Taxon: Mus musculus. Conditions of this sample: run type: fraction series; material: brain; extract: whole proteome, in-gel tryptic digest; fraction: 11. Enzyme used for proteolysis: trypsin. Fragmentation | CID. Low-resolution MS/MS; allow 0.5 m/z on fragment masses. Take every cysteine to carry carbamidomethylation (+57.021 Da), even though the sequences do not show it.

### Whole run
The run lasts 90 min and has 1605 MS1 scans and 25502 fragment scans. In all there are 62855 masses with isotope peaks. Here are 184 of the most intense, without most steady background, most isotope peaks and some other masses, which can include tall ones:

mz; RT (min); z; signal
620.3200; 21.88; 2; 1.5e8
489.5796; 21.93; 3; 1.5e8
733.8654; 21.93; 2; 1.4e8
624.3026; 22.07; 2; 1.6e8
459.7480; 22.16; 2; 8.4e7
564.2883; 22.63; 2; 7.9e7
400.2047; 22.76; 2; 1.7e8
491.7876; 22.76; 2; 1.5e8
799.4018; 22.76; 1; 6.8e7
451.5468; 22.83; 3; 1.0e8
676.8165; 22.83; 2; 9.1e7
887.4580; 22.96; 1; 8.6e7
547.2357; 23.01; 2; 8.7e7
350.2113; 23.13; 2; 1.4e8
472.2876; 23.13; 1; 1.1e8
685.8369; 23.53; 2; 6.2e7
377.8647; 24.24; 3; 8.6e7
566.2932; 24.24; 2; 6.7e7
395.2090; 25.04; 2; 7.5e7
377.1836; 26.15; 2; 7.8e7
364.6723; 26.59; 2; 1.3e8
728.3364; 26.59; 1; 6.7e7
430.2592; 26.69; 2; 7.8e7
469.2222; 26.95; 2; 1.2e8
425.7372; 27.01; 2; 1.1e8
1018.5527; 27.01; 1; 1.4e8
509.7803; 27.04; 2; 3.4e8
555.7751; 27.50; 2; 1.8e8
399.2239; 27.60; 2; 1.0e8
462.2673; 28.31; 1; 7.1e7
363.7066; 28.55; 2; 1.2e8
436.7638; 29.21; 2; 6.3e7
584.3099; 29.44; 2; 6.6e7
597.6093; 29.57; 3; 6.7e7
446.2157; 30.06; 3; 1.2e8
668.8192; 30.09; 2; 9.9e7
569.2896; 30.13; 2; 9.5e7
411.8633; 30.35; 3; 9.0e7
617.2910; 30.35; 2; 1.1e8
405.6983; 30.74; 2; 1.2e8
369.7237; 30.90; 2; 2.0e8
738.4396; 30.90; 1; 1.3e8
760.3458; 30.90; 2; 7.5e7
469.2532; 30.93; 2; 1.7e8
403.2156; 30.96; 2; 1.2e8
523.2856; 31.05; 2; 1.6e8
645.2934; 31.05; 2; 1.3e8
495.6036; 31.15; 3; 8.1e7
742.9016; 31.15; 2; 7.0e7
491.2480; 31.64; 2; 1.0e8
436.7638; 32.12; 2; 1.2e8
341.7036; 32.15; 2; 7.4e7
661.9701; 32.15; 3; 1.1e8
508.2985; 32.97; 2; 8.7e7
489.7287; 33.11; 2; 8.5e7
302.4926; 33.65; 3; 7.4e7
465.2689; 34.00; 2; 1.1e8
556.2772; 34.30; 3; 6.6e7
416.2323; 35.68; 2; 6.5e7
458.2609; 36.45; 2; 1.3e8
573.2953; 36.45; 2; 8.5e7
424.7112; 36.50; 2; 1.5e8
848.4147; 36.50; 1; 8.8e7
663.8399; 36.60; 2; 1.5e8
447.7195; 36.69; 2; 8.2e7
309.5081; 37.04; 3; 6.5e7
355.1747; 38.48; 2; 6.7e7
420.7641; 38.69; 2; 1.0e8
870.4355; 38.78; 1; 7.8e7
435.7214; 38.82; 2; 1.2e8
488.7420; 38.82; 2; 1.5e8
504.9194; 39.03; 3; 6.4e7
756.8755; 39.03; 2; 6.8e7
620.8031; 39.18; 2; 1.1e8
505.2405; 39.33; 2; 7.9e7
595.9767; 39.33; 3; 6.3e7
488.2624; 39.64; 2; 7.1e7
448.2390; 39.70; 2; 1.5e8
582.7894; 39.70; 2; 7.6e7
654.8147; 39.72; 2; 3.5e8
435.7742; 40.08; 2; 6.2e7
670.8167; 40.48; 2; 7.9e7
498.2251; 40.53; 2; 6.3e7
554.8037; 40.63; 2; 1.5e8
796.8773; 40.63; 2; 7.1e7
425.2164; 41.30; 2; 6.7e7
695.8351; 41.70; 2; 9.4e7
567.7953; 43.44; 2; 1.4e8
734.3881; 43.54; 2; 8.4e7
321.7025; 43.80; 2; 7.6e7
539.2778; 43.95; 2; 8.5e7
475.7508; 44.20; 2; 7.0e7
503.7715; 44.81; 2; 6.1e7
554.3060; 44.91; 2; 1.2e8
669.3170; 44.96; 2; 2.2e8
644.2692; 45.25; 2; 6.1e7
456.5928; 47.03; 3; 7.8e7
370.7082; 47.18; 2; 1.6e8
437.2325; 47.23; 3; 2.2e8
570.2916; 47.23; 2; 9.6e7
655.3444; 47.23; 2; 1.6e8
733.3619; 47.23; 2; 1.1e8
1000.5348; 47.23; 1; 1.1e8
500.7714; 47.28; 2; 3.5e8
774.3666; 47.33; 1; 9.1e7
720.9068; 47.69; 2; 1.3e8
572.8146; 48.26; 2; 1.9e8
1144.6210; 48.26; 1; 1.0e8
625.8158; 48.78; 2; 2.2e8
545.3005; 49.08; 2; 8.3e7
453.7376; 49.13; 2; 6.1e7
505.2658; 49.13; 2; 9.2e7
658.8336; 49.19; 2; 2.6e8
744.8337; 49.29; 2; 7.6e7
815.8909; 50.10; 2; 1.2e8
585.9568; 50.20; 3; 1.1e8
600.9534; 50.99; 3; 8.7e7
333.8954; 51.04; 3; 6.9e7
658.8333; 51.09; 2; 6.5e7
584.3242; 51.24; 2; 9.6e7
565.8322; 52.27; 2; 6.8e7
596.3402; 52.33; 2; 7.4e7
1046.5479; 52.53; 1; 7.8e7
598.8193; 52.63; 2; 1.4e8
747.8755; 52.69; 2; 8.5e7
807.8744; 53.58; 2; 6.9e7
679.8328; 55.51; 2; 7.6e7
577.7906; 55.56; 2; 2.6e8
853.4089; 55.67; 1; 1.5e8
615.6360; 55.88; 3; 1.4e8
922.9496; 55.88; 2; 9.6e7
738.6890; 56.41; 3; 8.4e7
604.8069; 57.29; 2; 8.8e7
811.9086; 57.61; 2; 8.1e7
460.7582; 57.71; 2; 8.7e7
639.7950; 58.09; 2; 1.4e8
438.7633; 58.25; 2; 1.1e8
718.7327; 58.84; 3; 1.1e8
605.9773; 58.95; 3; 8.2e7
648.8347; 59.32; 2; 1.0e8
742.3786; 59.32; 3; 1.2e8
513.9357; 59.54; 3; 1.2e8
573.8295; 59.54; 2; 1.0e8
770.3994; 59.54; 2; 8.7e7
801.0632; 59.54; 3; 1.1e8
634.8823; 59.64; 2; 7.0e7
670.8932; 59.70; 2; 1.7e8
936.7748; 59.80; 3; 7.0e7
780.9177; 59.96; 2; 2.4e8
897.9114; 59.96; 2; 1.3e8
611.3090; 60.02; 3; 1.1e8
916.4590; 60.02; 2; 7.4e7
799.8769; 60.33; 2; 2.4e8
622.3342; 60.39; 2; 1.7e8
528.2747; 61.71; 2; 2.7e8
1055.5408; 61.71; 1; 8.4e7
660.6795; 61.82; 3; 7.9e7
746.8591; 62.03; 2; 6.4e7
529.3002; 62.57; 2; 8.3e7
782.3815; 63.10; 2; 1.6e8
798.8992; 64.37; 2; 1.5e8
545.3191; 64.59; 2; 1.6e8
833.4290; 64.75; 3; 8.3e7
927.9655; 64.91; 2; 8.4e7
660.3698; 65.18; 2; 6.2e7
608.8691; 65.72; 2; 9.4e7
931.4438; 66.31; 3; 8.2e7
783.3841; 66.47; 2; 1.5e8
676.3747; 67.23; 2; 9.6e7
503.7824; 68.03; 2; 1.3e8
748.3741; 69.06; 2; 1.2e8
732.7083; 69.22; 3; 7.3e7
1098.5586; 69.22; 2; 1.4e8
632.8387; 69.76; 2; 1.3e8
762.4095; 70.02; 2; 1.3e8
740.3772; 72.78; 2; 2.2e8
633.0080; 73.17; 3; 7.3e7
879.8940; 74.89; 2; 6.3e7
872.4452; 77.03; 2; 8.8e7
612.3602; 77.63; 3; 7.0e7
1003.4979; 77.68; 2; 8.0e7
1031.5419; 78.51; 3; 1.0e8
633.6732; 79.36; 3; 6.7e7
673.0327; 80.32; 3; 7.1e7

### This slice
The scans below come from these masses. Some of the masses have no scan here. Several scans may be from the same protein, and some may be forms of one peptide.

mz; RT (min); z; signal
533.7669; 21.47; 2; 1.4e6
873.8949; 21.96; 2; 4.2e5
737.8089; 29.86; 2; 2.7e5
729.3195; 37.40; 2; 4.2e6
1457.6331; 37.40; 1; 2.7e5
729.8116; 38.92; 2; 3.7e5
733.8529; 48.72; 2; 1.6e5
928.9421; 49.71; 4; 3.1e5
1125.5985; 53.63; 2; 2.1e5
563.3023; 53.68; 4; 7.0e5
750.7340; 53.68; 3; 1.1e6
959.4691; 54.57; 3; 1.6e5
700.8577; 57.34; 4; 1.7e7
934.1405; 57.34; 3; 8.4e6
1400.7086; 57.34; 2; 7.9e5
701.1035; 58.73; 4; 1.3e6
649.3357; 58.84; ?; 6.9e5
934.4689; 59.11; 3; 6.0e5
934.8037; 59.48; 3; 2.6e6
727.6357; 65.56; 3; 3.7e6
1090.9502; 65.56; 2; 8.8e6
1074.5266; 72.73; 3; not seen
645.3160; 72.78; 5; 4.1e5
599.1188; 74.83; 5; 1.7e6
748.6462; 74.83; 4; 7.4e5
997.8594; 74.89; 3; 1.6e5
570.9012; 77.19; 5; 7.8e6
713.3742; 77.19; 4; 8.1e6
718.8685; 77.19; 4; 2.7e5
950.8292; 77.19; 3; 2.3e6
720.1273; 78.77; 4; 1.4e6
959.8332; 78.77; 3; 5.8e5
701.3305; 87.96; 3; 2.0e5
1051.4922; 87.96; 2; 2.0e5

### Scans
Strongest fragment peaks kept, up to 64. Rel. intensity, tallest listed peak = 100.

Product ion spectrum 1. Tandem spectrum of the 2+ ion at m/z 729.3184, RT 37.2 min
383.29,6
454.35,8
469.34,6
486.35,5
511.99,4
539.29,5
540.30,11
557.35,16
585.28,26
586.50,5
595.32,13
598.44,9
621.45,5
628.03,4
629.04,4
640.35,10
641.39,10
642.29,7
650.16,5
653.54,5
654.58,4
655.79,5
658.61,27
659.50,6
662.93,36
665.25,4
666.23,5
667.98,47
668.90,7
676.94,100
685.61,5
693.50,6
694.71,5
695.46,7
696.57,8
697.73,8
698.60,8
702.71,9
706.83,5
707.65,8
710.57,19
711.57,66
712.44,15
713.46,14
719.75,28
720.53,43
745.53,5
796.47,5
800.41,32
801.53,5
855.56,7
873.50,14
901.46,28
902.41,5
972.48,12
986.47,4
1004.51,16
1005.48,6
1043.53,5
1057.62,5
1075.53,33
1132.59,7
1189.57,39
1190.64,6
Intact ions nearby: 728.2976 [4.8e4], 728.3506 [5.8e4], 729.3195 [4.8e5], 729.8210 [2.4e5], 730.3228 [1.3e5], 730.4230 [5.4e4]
Fragment ions: 383.29 (y4) | 454.35 (y5 +A) | 585.28 (y6 +M) | 800.41 (y8 +SQ) | 901.46 (y9 +T) | 972.48 (y10 +A) | 1043.53 (y11 +A) | 486.35 (b6) | 557.35 (b7 +A) | 745.53 (b9 +TS) | 873.50 (b10 +Q) | 1004.51 (b11 +M) | 1075.53 (b12 +A) | 1132.59 (b13 +G) | 1189.57 (b14 +G) | 469.34 (b6-NH3) | 539.29 (b7-H2O) | 540.30 (b7-NH3) | 640.35 (b8-H2O) | 641.39 (b8-NH3) | 855.56 (b10-H2O) | 986.47 (b11-H2O) | 1057.62 (b12-H2O) | 720.53 (parent-H2O++) | 801.53 (y8 M+1) | 902.41 (y9 M+1) | 1005.48 (b11 M+1) | 1190.64 (b14 M+1)
Interpretation: GVGSNAATSQMAGGYS
Confidence: high, 99%
Protein: Plasmolipin (Pllp, Q9DCU2)

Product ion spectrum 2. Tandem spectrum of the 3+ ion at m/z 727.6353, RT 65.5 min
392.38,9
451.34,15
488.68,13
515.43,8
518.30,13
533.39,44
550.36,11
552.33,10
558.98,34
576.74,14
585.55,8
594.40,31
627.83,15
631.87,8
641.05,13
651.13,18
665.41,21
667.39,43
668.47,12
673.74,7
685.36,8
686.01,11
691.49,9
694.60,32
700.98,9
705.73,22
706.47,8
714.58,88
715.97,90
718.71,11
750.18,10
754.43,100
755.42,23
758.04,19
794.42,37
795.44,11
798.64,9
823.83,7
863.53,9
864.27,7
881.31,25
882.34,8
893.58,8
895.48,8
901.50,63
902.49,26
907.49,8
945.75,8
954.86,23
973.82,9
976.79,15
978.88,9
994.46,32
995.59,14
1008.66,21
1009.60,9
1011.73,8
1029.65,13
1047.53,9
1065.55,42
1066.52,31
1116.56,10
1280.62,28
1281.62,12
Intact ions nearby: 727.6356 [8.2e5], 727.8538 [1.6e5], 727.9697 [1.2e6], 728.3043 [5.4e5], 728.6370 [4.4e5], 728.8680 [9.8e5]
Fragment ions: 392.38 (y4) | 552.33 (y5 +C) | 667.39 (y6 +D) | 754.43 (y7 +S) | 901.50 (y8 +F) | 451.34 (y8++) | 1029.65 (y9 +Q) | 515.43 (y9++) | 1116.56 (y10 +S) | 558.98 (y10++) | 594.40 (y11++ +A) | 651.13 (y12++ +L) | 694.60 (y13++ +S) | 954.86 (y17++) | 518.30 (b5) | 665.41 (b6 +F) | 794.42 (b7 +E) | 994.46 (b9 +SL) | 1065.55 (b10 +A) | 533.39 (b10++) | 576.74 (b11++ +S) | 1280.62 (b12 +Q) | 641.05 (b12++) | 714.58 (b13++ +F) | 758.04 (b14++ +S) | 895.48 (b16++ +DC) | 585.55 (y11-H2O++) | 945.75 (y17-H2O++) | 631.87 (b12-H2O++) | 1047.53 (y19++ or b10-H2O) | 668.47 (y6 M+1) | 755.42 (y7 M+1) | 795.44 (b7 M+1) | 902.49 (y8 M+1) | 995.59 (b9 M+1) | 1066.52 (b10 M+1) | 1281.62 (b12 M+1)
Interpretation: SGEEDFESLASQFSDCSSAK
Confidence: high, 99%
Protein: Peptidyl-prolyl cis-trans isomerase NIMA-interacting 1 (Pin1, Q9QUR7)

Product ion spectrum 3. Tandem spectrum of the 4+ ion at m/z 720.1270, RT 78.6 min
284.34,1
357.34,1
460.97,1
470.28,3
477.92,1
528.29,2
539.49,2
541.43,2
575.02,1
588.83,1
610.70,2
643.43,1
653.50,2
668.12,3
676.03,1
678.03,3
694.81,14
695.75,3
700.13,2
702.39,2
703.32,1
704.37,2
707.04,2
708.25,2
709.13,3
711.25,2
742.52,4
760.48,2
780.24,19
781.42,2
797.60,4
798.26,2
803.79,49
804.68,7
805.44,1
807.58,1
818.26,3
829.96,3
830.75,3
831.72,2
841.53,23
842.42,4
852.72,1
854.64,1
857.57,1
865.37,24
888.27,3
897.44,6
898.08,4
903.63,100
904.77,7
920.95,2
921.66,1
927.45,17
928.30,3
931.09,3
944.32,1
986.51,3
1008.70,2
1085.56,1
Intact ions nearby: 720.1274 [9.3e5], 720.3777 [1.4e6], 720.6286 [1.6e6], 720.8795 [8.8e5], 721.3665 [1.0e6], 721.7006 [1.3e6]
Fragment ions: no ion series assigned
Interpretation: not identified

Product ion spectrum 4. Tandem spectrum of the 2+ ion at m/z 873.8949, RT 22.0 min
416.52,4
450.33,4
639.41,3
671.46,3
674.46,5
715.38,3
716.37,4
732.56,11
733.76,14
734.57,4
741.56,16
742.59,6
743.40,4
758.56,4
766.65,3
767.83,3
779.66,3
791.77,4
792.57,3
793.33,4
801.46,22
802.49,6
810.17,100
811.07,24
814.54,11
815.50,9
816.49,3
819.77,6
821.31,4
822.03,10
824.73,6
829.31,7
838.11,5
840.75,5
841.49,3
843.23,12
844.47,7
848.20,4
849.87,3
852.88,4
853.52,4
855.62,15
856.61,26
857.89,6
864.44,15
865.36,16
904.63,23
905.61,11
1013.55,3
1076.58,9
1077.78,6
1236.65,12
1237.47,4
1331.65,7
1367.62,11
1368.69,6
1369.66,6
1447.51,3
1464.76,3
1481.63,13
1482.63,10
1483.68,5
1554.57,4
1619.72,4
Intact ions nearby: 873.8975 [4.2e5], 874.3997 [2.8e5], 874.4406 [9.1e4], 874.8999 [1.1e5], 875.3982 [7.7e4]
Fragment ions: 416.52 (y3 +KIR) | 674.46 (y5 +EE) | 904.63 (y7 +TE) | 1076.58 (y9 +GD) | 1236.65 (y10 +C) | 1367.62 (y11 +M) | 1481.63 (y12 +N) | 741.56 (y12++) | 810.17 (y13++ +H) | 671.46 (b5) | 843.23 (b7 +GD) | 1331.65 (b11) | 1464.76 (y12-NH3) | 732.56 (y12-H2O++) | 1554.57 (b13-H2O) | 905.61 (y7 M+1) | 1077.78 (y9 M+1) | 1237.47 (y10 M+1) | 1368.69 (y11 M+1) | 1482.63 (y12 M+1)
Interpretation: KHNMCGDTEEEKIR
Confidence: high, 99%
Protein: Glutathione S-transferase Mu 5 (Gstm5, P48774)

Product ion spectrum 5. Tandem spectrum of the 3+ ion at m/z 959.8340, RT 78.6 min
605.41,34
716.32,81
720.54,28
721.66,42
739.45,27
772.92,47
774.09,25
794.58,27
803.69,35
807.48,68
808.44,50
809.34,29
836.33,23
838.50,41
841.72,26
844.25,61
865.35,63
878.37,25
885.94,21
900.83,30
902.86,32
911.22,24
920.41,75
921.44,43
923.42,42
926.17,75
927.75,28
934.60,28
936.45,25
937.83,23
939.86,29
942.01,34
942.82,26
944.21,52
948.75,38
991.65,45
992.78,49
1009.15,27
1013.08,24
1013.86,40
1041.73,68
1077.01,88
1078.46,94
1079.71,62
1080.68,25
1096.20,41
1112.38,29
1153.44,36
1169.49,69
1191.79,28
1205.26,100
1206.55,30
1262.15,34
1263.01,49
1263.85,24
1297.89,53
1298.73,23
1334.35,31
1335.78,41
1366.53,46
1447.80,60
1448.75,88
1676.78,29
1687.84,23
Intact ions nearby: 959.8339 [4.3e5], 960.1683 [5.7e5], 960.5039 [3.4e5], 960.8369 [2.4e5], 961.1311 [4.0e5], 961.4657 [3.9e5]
Fragment ions: no ion series assigned
Interpretation: not identified

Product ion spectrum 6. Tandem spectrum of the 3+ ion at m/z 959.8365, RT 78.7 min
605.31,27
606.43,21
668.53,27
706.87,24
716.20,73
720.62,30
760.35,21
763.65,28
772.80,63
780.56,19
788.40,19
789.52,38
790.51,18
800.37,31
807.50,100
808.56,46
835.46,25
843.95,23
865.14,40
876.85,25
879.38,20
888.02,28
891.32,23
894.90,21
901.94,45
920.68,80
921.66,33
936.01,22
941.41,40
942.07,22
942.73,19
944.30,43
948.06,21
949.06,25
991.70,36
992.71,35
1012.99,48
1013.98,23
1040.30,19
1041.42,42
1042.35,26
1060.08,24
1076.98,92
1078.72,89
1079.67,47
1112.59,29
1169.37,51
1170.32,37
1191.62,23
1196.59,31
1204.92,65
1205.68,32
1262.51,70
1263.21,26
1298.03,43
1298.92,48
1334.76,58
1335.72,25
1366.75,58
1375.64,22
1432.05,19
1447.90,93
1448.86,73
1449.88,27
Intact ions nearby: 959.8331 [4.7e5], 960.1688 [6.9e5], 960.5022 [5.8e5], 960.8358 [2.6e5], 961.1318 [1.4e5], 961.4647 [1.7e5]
Fragment ions: no ion series assigned
Interpretation: unidentified

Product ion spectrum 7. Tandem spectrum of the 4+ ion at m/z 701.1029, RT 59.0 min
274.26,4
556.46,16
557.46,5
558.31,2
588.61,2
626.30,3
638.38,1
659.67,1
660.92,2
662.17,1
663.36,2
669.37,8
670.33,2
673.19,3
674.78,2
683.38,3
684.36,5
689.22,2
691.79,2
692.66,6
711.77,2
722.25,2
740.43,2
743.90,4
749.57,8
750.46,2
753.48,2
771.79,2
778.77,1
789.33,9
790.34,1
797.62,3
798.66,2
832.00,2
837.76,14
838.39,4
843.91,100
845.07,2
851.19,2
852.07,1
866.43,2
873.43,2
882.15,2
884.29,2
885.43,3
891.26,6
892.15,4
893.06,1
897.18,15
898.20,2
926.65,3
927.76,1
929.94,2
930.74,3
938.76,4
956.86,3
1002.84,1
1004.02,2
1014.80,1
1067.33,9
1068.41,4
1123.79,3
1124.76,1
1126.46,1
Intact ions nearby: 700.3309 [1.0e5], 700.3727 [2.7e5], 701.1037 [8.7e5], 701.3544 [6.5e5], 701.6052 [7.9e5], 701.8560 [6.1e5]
Fragment ions: 556.46 (y5) | 797.62 (y7 +QL) | 926.65 (y8 +E) | 956.86 (y16++) | 789.33 (y20+++) | 843.91 (y21+++ +Y) | 897.18 (y22+++ +C) | 274.26 (b2 +LC) | 882.15 (b14++) | 938.76 (b15++ +L) | 1067.33 (b17++ +EQ) | 1123.79 (b18++ +L) | 837.76 (y21-H2O+++) | 557.46 (y5 M+1) | 798.66 (y7 M+1) | 927.76 (y8 M+1)
Interpretation: LCYNSN(deam)HENLKPQYLEQLPAQLK
Confidence: low, 40%
Other contenders: LCYN(deam)SNHENLKPQYLEQLPAQLK - very low, 20%; LCYNSNHEN(deam)LKPQYLEQLPAQLK - very low, 20%; LCYNSNHENLKPQ(deam)YLEQLPAQLK - very low, 10%
Protein: Glutathione S-transferase Mu 5 (Gstm5, P48774)

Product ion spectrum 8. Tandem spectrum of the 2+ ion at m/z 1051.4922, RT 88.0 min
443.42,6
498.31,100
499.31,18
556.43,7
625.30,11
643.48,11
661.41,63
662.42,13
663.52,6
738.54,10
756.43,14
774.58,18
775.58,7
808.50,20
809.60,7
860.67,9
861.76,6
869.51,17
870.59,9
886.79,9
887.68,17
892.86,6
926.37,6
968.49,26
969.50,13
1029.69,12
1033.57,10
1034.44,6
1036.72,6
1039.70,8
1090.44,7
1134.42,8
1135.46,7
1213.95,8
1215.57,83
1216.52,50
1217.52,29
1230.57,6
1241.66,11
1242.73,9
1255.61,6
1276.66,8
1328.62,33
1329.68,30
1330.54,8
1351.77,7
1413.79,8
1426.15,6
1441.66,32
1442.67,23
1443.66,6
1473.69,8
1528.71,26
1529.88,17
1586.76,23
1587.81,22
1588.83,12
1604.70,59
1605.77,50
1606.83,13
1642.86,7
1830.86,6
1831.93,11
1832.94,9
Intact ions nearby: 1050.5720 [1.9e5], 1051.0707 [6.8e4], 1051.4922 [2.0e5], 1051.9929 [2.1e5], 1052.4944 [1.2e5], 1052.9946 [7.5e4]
Fragment ions: 498.31 (y4) | 808.50 (y6 +FY) | 968.49 (y7 +C) | 1215.57 (y9 +CS) | 1328.62 (y10 +I) | 1528.71 (y12 +SL) | 774.58 (b7) | 887.68 (b8 +I) | 1604.70 (b13) | 1830.86 (b15 +PE) | 443.42 (b4-H2O) | 556.43 (b5-H2O) | 756.43 (b7-H2O) | 869.51 (b8-H2O) | 1276.66 (b11-H2O) | 1586.76 (b13-H2O) | 643.48 (b6-H2O or y5-H2O) | 661.41 (y5 or b6) | 1441.66 (y11 or b12) | 499.31 (y4 M+1) | 775.58 (b7 M+1) | 809.60 (y6 M+1) | 870.59 (b8-H2O M+1) | 969.50 (y7 M+1) | 1216.52 (y9 M+1) | 1329.68 (y10 M+1) | 1529.88 (y12 M+1) | 1587.81 (b13-H2O M+1) | 1605.77 (b13 M+1)
Interpretation: ELSMLSLICSCFYPEPR
Confidence: high, 99%
Protein: Stathmin-2 (Stmn2, P55821)

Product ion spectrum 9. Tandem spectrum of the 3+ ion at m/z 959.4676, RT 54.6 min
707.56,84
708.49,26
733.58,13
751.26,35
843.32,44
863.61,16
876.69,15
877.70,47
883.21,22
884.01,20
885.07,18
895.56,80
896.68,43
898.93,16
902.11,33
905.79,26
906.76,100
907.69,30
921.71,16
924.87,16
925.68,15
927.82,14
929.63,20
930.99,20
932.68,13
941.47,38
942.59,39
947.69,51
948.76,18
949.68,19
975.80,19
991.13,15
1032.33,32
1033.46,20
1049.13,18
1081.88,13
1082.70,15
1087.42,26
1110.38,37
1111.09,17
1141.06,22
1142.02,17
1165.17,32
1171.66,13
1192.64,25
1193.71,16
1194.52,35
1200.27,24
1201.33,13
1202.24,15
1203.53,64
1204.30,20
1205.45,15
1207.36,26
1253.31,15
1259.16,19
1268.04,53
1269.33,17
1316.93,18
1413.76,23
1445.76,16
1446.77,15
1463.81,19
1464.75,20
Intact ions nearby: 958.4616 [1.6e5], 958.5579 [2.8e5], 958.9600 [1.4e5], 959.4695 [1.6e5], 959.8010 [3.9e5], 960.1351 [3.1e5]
Fragment ions: 1413.76 (y13) | 707.56 (y13++) | 751.26 (y14++ +S) | 843.32 (y16++ +PS) | 906.76 (y17++ +Q) | 975.80 (y18++ +H) | 1032.33 (y19++ +L) | 1081.88 (y20++ +V) | 1110.38 (y21++ +G) | 1203.53 (y22++ +W) | 1268.04 (y23++ +E) | 921.71 (y25+++ +DI) | 1192.64 (b10) | 1463.81 (b13 +PSS) | 1253.31 (b23++) | 1193.71 (b10 M+1) | 1464.75 (b13 M+1)
Interpretation: NDIEWGVLHQPSSPPAGSEESTWKPK
Confidence: fairly high, 90%
Protein: Mid1-interacting protein 1 (Mid1ip1, Q9CQ20)

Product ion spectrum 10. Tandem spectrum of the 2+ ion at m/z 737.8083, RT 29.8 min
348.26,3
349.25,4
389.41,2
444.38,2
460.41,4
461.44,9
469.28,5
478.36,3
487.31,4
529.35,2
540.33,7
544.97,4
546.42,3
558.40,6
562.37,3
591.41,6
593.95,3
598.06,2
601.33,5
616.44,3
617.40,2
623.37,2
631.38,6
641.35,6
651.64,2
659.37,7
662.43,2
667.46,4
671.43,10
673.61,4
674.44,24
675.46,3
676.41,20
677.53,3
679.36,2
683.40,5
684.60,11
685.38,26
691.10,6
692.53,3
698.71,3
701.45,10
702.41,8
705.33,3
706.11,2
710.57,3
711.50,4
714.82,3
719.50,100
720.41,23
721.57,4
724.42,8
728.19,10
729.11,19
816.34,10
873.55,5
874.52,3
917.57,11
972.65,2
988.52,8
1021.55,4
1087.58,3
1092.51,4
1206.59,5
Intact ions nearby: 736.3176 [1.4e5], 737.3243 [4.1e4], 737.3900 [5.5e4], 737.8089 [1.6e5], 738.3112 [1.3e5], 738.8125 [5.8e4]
Compared with scan 1, the neutral mass is about 16.98 Da heavier. Moved by the same mass: scan 1's b11 to 1021.55, b12 to 1092.51, b14 to 1206.59.
Fragment ions: 601.33 (y6) | 816.34 (y8 +SQ) | 917.57 (y9 +T) | 988.52 (y10 +A) | 487.31 (b6) | 558.40 (b7 +A) | 659.37 (b8 +T) | 1021.55 (b11 +SQM(ox)) | 1092.51 (b12 +A) | 1206.59 (b14 +GG) | 469.28 (b6-H2O) | 540.33 (b7-H2O) | 641.35 (b8-H2O)
Interpretation: GVGSN(deam)AATSQM(ox)AGGYS
Confidence: fairly high, 95%
Protein: Plasmolipin (Pllp, Q9DCU2)

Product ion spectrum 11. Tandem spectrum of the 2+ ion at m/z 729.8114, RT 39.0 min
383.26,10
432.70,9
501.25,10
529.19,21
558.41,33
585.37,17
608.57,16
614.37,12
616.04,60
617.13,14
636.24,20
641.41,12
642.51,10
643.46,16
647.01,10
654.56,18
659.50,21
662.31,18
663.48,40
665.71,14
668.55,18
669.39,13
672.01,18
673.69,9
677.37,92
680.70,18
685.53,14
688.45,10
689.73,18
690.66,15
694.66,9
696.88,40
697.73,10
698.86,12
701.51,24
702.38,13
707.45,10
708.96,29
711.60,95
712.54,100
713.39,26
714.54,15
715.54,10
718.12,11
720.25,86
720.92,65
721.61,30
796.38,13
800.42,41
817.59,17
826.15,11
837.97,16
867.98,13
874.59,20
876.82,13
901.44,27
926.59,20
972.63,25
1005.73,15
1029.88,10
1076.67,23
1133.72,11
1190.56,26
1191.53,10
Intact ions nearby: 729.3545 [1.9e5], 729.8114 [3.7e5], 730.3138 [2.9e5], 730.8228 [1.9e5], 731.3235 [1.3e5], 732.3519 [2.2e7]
Against scan 1, this peptide measures about 0.99 Da heavier. The peaks in common include that scan's y4, y6, y8, y9 and y10.
Fragment ions: 383.26 (y4) | 585.37 (y6 +MA) | 800.42 (y8 +SQ) | 901.44 (y9 +T) | 972.63 (y10 +A) | 558.41 (b7) | 659.50 (b8 +T) | 874.59 (b10 +SQ) | 1005.73 (b11 +M) | 1076.67 (b12 +A) | 1133.72 (b13 +G) | 1190.56 (b14 +G) | 641.41 (b8-H2O) | 720.92 (parent-H2O++) | 1191.53 (b14 M+1)
Interpretation: GVGSN(deam)AATSQMAGGYS
Confidence: fairly high, 90%
Protein: Plasmolipin (Pllp, Q9DCU2)

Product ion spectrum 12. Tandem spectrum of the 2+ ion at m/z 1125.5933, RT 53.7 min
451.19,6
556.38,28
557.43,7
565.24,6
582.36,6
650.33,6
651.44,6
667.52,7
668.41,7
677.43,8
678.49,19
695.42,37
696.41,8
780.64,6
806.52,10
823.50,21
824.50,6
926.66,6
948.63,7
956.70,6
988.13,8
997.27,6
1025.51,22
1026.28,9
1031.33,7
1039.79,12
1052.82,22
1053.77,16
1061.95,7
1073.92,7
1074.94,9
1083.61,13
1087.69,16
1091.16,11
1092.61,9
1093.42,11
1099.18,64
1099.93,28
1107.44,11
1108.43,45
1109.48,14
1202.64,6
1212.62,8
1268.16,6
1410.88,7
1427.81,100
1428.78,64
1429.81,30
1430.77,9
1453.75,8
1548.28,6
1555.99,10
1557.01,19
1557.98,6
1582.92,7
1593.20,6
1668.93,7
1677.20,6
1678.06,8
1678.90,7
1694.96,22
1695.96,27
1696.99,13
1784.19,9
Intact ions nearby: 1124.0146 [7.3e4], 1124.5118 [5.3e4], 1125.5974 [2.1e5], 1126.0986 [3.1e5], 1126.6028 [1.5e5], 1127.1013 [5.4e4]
Fragment ions: 556.38 (y5) | 926.66 (y8 +EQL) | 1039.79 (y9 +L) | 1202.64 (y10 +Y) | 1427.81 (y12 +PQ) | 1555.99 (y13 +K) | 1668.93 (y14 +L) | 956.70 (y16++ +EN) | 582.36 (b5) | 695.42 (b6 +L) | 823.50 (b7 +K) | 1453.75 (b12) | 1694.96 (b14 +QL) | 1052.82 (b18++) | 780.64 (y7-NH3) | 1410.88 (y12-NH3) | 451.19 (b4-NH3) | 565.24 (b5-NH3) | 677.43 (b6-H2O) | 678.49 (b6-NH3) | 806.52 (b7-NH3) | 667.52 (a6) | 557.43 (y5 M+1) | 696.41 (b6 M+1) | 824.50 (b7 M+1) | 1428.78 (y12 M+1) | 1695.96 (b14 M+1)
Interpretation: SNHENLKPQYLEQLPAQLK
Confidence: high, 99%
Protein: Glutathione S-transferase Mu 5 (Gstm5, P48774)

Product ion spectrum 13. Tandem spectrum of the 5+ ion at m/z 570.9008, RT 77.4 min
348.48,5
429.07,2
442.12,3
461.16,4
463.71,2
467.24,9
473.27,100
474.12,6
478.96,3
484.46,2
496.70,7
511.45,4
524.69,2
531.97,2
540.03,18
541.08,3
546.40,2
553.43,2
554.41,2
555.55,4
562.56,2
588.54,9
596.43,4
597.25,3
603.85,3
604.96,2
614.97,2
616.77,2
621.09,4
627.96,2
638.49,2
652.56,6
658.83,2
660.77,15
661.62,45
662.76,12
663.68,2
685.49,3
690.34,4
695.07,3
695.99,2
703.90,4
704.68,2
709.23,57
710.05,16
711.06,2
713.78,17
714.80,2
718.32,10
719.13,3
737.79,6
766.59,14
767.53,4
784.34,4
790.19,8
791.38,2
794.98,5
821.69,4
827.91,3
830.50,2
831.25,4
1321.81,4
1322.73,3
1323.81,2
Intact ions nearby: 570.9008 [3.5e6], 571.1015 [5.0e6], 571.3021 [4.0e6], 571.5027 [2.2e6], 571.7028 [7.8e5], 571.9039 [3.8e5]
Fragment ions: 540.03 (y10++) | 596.43 (y11++ +L) | 709.23 (y14++ +PGA) | 473.27 (y14+++) | 713.78 (y21+++) | 484.46 (b5) | 784.34 (b9) | 546.40 (b12++ +GHL) | 603.85 (b13++ +D) | 1321.81 (b14 +D) | 661.62 (b14++) | 718.32 (b15++ +L) | 766.59 (b16++ +P) | 794.98 (b17++ +G) | 830.50 (b18++ +A) | 467.24 (y14-H2O+++ or b5-NH3) | 790.19 (y24+++ or y7-NH3) | 1322.73 (b14 M+1)
Interpretation: IADALASAAGHLDDLPGALSALSDLHAHK
Confidence: high, 99%
Protein: a variant or close relative of Hemoglobin subunit alpha (Hba, P01942)

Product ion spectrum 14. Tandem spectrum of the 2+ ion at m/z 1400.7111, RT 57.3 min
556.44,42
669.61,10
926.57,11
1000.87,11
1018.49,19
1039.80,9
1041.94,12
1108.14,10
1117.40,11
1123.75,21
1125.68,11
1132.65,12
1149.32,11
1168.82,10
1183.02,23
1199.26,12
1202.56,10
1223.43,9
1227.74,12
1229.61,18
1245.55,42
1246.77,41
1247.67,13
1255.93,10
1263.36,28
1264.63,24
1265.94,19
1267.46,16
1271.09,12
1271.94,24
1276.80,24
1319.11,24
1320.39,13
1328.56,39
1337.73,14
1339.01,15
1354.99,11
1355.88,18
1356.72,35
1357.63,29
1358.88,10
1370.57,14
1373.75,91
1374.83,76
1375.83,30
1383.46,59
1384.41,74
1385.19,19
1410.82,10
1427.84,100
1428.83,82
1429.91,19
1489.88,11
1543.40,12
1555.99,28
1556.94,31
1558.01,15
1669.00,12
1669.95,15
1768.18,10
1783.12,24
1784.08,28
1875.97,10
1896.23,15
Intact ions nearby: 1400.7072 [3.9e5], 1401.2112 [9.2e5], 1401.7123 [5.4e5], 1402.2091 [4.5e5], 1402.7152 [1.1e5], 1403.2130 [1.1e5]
Compared with scan 12, the neutral mass is about 550.24 Da heavier. Recurring here: that scan's y5, y8, y9, y12, y13 and y14. Moved by the same mass: scan 12's b5 to 1132.65 (b9 here), b6 to 1245.55 (b10 here), b7 to 1373.75 (b11 here).
Fragment ions: 556.44 (y5) | 669.61 (y6 +L) | 926.57 (y8 +EQ) | 1039.80 (y9 +L) | 1427.84 (y12 +PQY) | 1555.99 (y13 +K) | 1669.00 (y14 +L) | 1783.12 (y15 +N) | 1125.68 (y19++) | 1018.49 (b8) | 1132.65 (b9 +N) | 1245.55 (b10 +L) | 1373.75 (b11 +K) | 1410.82 (y12-NH3) | 1356.72 (b11-NH3) | 1357.63 (b11-NH3 M+1) | 1374.83 (b11 M+1) | 1428.83 (y12 M+1) | 1556.94 (y13 M+1) | 1669.95 (y14 M+1) | 1784.08 (y15 M+1)
Interpretation: LCYNSNHENLKPQYLEQLPAQLK
Confidence: high, 99%
Protein: Glutathione S-transferase Mu 5 (Gstm5, P48774)

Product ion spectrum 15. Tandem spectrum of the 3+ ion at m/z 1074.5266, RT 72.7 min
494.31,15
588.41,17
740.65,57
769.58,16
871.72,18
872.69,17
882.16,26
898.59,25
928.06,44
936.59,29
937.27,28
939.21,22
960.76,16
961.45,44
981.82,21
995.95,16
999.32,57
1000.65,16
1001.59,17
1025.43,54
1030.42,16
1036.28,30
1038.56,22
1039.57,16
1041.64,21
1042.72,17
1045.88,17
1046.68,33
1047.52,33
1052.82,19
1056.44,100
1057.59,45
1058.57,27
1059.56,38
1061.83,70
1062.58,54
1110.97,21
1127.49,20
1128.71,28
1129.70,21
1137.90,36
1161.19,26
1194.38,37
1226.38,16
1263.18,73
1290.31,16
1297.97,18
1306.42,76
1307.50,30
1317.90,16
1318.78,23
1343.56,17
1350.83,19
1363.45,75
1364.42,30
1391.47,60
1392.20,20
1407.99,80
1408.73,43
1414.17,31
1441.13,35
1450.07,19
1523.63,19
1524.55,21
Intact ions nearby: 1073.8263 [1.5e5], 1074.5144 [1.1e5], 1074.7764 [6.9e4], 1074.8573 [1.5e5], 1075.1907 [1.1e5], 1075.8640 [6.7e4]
Fragment ions: 588.41 (y4) | 1000.65 (y7 +QFH) | 936.59 (y15++) | 1137.90 (y19++) | 1194.38 (y20++ +L) | 1306.42 (y22++ +SH) | 1391.47 (y24++ +GL) | 928.06 (y24+++) | 1441.13 (y25++ +V) | 1036.28 (y27+++ +IL) | 1350.83 (b13) | 1317.90 (b24++) | 1524.55 (b27++ +YHL) | 1059.56 (b10-H2O) | 1038.56 (b20-H2O++) | 1128.71 (y8 or y19-H2O++)
Interpretation: DILVGLSHLESADAGEEDLEQQFHYHLR
Confidence: fairly high, 90%
Protein: Mid1-interacting protein 1 (Mid1ip1, Q9CQ20)

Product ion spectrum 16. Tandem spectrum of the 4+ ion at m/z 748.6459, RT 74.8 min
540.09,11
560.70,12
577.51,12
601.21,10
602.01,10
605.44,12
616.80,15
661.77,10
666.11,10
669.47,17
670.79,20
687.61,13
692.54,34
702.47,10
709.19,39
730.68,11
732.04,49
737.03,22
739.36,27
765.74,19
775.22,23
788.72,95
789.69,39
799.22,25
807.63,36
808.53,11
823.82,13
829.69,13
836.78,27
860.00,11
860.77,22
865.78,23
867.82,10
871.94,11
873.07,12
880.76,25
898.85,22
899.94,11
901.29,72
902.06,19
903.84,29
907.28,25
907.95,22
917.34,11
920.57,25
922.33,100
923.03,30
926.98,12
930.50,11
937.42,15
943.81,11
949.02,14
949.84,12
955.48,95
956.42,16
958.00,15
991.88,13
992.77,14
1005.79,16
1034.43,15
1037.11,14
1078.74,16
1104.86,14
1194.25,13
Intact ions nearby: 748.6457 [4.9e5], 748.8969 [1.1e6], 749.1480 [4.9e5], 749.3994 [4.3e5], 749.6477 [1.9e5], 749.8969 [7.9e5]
Fragment ions: 605.44 (y5) | 807.63 (y7 +SD) | 920.57 (y8 +L) | 1078.74 (y10 +SA) | 709.19 (y14++) | 765.74 (y15++ +L) | 880.76 (y17++ +DD) | 1005.79 (y19++ +HL) | 922.33 (y28+++) | 955.48 (y29+++ +V) | 669.47 (b7) | 732.04 (b15++) | 788.72 (b16++ +L) | 865.78 (b18++ +PG) | 901.29 (b19++ +A) | 1194.25 (b25++) | 808.53 (y7 M+1)
Interpretation: KVADALANAAGHLDDLPGALSALSDLHAHK
Confidence: high, 99%
Protein: a variant or close relative of Hemoglobin subunit alpha (Hba, P01942)

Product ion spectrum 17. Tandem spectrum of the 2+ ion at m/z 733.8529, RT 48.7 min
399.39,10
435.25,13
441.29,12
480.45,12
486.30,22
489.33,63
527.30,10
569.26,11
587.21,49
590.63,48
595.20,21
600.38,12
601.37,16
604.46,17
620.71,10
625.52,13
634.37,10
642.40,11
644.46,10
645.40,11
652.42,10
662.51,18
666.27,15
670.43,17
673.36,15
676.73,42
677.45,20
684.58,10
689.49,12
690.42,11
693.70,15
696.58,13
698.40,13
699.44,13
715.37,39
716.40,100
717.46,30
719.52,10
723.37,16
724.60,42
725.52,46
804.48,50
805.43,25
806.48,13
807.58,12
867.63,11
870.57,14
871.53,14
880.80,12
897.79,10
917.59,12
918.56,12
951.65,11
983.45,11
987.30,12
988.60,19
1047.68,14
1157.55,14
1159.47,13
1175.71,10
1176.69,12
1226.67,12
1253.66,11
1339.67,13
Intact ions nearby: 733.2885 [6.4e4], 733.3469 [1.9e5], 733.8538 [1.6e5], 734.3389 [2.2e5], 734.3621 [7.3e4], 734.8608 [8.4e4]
Fragment ions: 399.39 (y3 +WGH) | 600.38 (y5 +SN) | 804.48 (y7 +GF) | 917.59 (y8 +I) | 662.51 (b5) | 719.52 (b6 +G) | 1253.66 (b10) | 1157.55 (y10-NH3) | 644.46 (b5-H2O) | 645.40 (b5-NH3) | 634.37 (a5) | 724.60 (parent-H2O++) | 805.43 (y7 M+1)
Interpretation: YKQEIGFSNWGH selected as M+1
Confidence: low, 50%
Other contenders: other - low, 50%
Protein: Mid1-interacting protein 1 (Mid1ip1, Q9CQ20), if the peptide is right

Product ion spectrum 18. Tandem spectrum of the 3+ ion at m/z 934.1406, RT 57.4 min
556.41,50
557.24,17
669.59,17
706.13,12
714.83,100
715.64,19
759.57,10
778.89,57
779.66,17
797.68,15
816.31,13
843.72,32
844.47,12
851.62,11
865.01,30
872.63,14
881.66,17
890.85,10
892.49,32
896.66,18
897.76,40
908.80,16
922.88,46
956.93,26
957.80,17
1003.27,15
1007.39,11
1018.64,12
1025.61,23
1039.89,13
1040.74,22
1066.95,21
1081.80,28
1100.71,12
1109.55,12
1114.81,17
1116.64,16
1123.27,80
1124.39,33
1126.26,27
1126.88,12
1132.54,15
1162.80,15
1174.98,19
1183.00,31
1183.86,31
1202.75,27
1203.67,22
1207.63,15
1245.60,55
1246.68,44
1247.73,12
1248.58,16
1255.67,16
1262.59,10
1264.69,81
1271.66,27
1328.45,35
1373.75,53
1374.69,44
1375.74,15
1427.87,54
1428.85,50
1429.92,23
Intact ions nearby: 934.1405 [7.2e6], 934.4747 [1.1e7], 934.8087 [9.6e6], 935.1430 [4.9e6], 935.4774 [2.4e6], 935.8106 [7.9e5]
The same neutral mass as scan 14, in a different charge state and at about the same time. Recurring here: scan 14's b9, b10, b11, y5, y6 and y12.
Fragment ions: 556.41 (y5) | 669.59 (y6 +L) | 797.68 (y7 +Q) | 1202.75 (y10 +YLE) | 1427.87 (y12 +PQ) | 714.83 (y12++) | 778.89 (y13++ +K) | 892.49 (y15++ +NL) | 956.93 (y16++ +E) | 1183.00 (y20++) | 1132.54 (b9) | 1245.60 (b10 +L) | 1373.75 (b11 +K) | 881.66 (b14++ +PQY) | 1123.27 (b18++) | 872.63 (b14-H2O++) | 1162.80 (b19-H2O++) | 557.24 (y5 M+1) | 1203.67 (y10 M+1) | 1246.68 (b10 M+1) | 1374.69 (b11 M+1) | 1428.85 (y12 M+1)
Interpretation: LCYNSNHENLKPQYLEQLPAQLK
Confidence: high, 99%
Protein: Glutathione S-transferase Mu 5 (Gstm5, P48774)

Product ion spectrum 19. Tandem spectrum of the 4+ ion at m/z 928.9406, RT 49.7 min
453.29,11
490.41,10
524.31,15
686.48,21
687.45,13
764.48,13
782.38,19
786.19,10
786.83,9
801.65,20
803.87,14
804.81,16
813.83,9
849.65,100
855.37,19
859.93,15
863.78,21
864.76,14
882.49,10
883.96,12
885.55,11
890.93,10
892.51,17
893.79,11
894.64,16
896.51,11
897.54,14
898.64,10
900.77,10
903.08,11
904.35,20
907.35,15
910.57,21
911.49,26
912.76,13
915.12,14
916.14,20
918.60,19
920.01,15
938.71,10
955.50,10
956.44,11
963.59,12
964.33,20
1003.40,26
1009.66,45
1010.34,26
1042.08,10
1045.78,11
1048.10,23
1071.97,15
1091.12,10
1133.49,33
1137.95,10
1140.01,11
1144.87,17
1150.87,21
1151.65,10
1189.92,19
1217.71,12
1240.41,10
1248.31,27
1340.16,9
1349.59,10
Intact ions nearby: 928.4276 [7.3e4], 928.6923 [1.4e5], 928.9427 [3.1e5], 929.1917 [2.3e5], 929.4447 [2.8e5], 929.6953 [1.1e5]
Fragment ions: 686.48 (y7) | 1217.71 (y13) | 955.50 (b15++) | 1248.31 (b22++) | 1009.66 (b28+++) | 1133.49 (b32+++) | 911.49 (y9-H2O)
Interpretation: VYYFNHITNASQWERPSGGSTVGGSSKN(deam)GQGEPAK selected as M+1
Confidence: low, 45%
Other contenders: VYYFN(deam)HITNASQWERPSGGSTVGGSSKN(deam)GQGEPAK - very low, 5%; VYYFNHITN(deam)ASQWERPSGGSTVGGSSKN(deam)GQGEPAK - very low, 5%; other - low, 45%
Protein: Peptidyl-prolyl cis-trans isomerase NIMA-interacting 1 (Pin1, Q9QUR7), if the peptide is right

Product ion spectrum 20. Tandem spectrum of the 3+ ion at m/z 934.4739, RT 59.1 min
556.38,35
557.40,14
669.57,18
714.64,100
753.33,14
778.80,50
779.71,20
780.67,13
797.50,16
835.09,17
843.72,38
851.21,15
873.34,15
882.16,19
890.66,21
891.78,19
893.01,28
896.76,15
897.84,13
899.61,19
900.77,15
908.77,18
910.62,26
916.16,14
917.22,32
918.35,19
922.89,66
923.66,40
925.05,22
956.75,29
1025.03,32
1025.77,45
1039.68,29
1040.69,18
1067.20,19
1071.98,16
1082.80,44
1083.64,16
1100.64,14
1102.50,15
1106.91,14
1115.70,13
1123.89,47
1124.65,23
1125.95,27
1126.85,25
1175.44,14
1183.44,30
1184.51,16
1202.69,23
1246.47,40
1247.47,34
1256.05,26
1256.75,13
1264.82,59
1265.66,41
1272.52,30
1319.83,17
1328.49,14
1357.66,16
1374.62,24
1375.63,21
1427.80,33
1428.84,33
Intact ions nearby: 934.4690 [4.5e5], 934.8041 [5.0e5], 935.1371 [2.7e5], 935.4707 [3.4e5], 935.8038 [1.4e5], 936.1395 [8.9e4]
Compared with scan 14, the neutral mass is about 0.99 Da heavier. The peaks in common include that scan's y5, y6, y9 and y12.
Fragment ions: 556.38 (y5) | 669.57 (y6 +L) | 797.50 (y7 +Q) | 1039.68 (y9 +LE) | 1202.69 (y10 +Y) | 1427.80 (y12 +PQ) | 714.64 (y12++) | 778.80 (y13++ +K) | 835.09 (y14++ +L) | 956.75 (y16++ +EN) | 1025.03 (y17++ +H) | 1082.80 (y18++ +N(deam)) | 1183.44 (y20++ +NS) | 1264.82 (y21++ +Y) | 843.72 (y21+++) | 753.33 (b6) | 1246.47 (b10) | 1374.62 (b11 +K) | 882.16 (b14++ +PQY) | 1067.20 (b17++ +LEQ) | 1123.89 (b18++ +L) | 1328.49 (b22++) | 557.40 (y5 M+1) | 1040.69 (y9 M+1) | 1247.47 (b10 M+1) | 1375.63 (b11 M+1) | 1428.84 (y12 M+1)
Interpretation: LCYNSN(deam)HENLKPQYLEQLPAQLK
Confidence: medium, 75%
Other contenders: LCYN(deam)SNHENLKPQYLEQLPAQLK - very low, 15%; LCYNSNHEN(deam)LKPQYLEQLPAQLK - very low, 10%
Protein: Glutathione S-transferase Mu 5 (Gstm5, P48774)

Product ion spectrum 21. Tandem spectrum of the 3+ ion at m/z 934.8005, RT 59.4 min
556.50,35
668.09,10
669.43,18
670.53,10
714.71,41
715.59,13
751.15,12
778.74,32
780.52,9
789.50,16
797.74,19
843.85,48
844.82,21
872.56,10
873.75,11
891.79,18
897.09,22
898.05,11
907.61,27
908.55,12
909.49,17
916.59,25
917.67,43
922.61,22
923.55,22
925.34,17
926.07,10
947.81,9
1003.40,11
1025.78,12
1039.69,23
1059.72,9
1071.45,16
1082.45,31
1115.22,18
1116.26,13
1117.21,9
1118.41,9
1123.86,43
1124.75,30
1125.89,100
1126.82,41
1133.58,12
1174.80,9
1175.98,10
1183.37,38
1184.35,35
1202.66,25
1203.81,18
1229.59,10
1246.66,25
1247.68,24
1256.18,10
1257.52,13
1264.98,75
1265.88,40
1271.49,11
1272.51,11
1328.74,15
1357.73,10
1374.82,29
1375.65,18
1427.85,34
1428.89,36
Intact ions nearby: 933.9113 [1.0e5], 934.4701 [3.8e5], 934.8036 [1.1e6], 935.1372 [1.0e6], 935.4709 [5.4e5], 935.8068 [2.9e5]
Fragment ions: 556.50 (y5) | 797.74 (y7 +QL) | 1039.69 (y9 +LE) | 1202.66 (y10 +Y) | 1428.89 (y12 +PQ(deam)) | 714.71 (y12++) | 1025.78 (y17++) | 1082.45 (y18++ +N) | 1264.98 (y21++ +YN(deam)S) | 843.85 (y21+++) | 1133.58 (b9) | 1246.66 (b10 +L) | 1374.82 (b11 +K) | 1328.74 (b22++) | 1229.59 (b10-NH3) | 1115.22 (b18-H2O++) | 669.43 (y6 or b16+++) | 1203.81 (y10 M+1) | 1247.68 (b10 M+1) | 1375.65 (b11 M+1)
Interpretation: LCYN(deam)SNHENLKPQ(deam)YLEQLPAQLK
Confidence: low, 45%
Other contenders: LCYN(deam)SNHEN(deam)LKPQYLEQLPAQLK - very low, 15%; LCYNSN(deam)HENLKPQ(deam)YLEQLPAQLK - very low, 10%; LCYN(deam)SN(deam)HENLKPQYLEQLPAQLK - very low, 5%; other - very low, 25%
Protein: Glutathione S-transferase Mu 5 (Gstm5, P48774), if the peptide is right

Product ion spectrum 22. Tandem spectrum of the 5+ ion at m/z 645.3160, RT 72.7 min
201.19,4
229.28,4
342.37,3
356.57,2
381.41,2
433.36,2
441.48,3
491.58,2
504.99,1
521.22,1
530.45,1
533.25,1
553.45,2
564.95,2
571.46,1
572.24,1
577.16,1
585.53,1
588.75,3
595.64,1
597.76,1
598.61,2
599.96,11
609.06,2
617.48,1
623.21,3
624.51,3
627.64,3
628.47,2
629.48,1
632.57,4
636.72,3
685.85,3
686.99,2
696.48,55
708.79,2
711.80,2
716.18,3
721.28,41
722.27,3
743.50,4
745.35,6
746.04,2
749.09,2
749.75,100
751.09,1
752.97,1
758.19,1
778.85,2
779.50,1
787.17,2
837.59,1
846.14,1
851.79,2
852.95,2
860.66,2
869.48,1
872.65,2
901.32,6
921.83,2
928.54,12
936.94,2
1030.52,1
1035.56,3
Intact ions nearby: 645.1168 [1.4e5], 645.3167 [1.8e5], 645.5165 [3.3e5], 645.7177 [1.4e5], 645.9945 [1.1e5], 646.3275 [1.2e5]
Fragment ions: 743.50 (y11++) | 901.32 (y14++ +GEE) | 229.28 (b2 +DI) | 342.37 (b3 +L) | 441.48 (b4 +V) | 201.19 (a2)
Interpretation: DILVGLSHLESADAGEEDLEQQFHYHLR selected as M+1
Confidence: medium, 75%
Other contenders: other - very low, 25%
Protein: Mid1-interacting protein 1 (Mid1ip1, Q9CQ20), if the peptide is right

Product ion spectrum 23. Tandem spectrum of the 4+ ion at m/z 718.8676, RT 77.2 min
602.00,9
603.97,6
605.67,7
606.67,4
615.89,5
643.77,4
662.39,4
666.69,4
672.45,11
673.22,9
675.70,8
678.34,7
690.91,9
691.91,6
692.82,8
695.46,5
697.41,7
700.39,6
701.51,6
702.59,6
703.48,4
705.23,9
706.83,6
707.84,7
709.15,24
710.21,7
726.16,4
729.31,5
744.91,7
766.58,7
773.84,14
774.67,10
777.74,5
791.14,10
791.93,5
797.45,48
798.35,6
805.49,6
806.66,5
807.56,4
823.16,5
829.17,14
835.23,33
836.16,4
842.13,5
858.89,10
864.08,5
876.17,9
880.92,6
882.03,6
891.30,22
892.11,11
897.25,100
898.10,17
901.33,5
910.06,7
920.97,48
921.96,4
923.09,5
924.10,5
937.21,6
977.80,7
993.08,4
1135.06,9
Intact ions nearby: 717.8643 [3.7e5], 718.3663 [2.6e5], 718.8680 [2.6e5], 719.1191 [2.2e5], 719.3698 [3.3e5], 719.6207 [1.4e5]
Fragment ions: 709.15 (y14++) | 797.45 (y24+++) | 835.23 (y25+++ +L) | 672.45 (b14++)
Interpretation: IADALASAAGHLDDLPGALSALSDLHAHK, carrying a sodium ion in place of a proton (+21.982 Da) at an undetermined site
Confidence: fairly high, 90%
Protein: a variant or close relative of Hemoglobin subunit alpha (Hba, P01942)

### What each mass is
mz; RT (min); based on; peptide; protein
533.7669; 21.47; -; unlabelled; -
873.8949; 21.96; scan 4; KHNMCGDTEEEKIR; Gstm5
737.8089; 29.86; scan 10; GVGSN(deam)AATSQM(ox)AGGYS; Pllp
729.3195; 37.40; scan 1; GVGSNAATSQMAGGYS; Pllp
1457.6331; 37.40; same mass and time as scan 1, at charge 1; GVGSNAATSQMAGGYS; Pllp
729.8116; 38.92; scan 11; GVGSN(deam)AATSQMAGGYS; Pllp
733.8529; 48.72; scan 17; YKQEIGFSNWGH selected as M+1 (uncertain); Mid1ip1, if the peptide is right
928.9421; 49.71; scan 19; VYYFNHITNASQWERPSGGSTVGGSSKN(deam)GQGEPAK selected as M+1 (only a guess); Pin1, if the peptide is right
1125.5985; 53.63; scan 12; SNHENLKPQYLEQLPAQLK; Gstm5
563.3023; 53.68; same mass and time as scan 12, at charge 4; SNHENLKPQYLEQLPAQLK; Gstm5
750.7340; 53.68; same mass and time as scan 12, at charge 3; SNHENLKPQYLEQLPAQLK; Gstm5
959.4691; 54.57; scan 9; NDIEWGVLHQPSSPPAGSEESTWKPK; Mid1ip1
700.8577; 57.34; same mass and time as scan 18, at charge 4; LCYNSNHENLKPQYLEQLPAQLK; Gstm5
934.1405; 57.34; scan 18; LCYNSNHENLKPQYLEQLPAQLK; Gstm5
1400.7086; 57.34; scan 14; LCYNSNHENLKPQYLEQLPAQLK; Gstm5
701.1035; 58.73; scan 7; LCYNSN(deam)HENLKPQYLEQLPAQLK (site uncertain); Gstm5
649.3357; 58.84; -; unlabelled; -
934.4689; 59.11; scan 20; LCYNSN(deam)HENLKPQYLEQLPAQLK (site uncertain); Gstm5
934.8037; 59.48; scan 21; LCYN(deam)SNHENLKPQ(deam)YLEQLPAQLK (only a guess); Gstm5, if the peptide is right
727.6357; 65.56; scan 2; SGEEDFESLASQFSDCSSAK; Pin1
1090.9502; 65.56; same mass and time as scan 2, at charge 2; SGEEDFESLASQFSDCSSAK; Pin1
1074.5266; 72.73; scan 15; DILVGLSHLESADAGEEDLEQQFHYHLR; Mid1ip1
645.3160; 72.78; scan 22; DILVGLSHLESADAGEEDLEQQFHYHLR selected as M+1 (uncertain); Mid1ip1, if the peptide is right
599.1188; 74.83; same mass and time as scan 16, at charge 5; KVADALANAAGHLDDLPGALSALSDLHAHK; a variant or close relative of Hba
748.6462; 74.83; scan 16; KVADALANAAGHLDDLPGALSALSDLHAHK; a variant or close relative of Hba
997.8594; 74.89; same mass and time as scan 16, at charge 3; KVADALANAAGHLDDLPGALSALSDLHAHK; a variant or close relative of Hba
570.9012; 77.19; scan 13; IADALASAAGHLDDLPGALSALSDLHAHK; a variant or close relative of Hba
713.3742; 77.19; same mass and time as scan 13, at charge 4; IADALASAAGHLDDLPGALSALSDLHAHK; a variant or close relative of Hba
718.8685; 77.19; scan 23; IADALASAAGHLDDLPGALSALSDLHAHK, carrying a sodium ion in place of a proton (+21.982 Da) at an undetermined site; a variant or close relative of Hba
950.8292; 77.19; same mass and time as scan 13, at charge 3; IADALASAAGHLDDLPGALSALSDLHAHK; a variant or close relative of Hba
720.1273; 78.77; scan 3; unlabelled; -
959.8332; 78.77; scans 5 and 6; unlabelled; -
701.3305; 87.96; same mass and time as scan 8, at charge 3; ELSMLSLICSCFYPEPR; Stmn2
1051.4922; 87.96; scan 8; ELSMLSLICSCFYPEPR; Stmn2

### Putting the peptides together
- Scans 4, 7, 12, 14, 18 and 20: 3 peptides of Glutathione S-transferase Mu 5 (Gstm5, P48774). These scans cover residues 86-99 and 117-139 of its 224 residues. Scan 21 may belong here too.
- Scans 9 and 15: 2 peptides of Mid1-interacting protein 1 (Mid1ip1, Q9CQ20). These scans cover residues 98-151 of its 182 residues. Scans 17 and 22 may belong here too.
- Scans 13, 16 and 23: 2 peptides of Hemoglobin subunit alpha (Hba, P01942) or of its close relatives.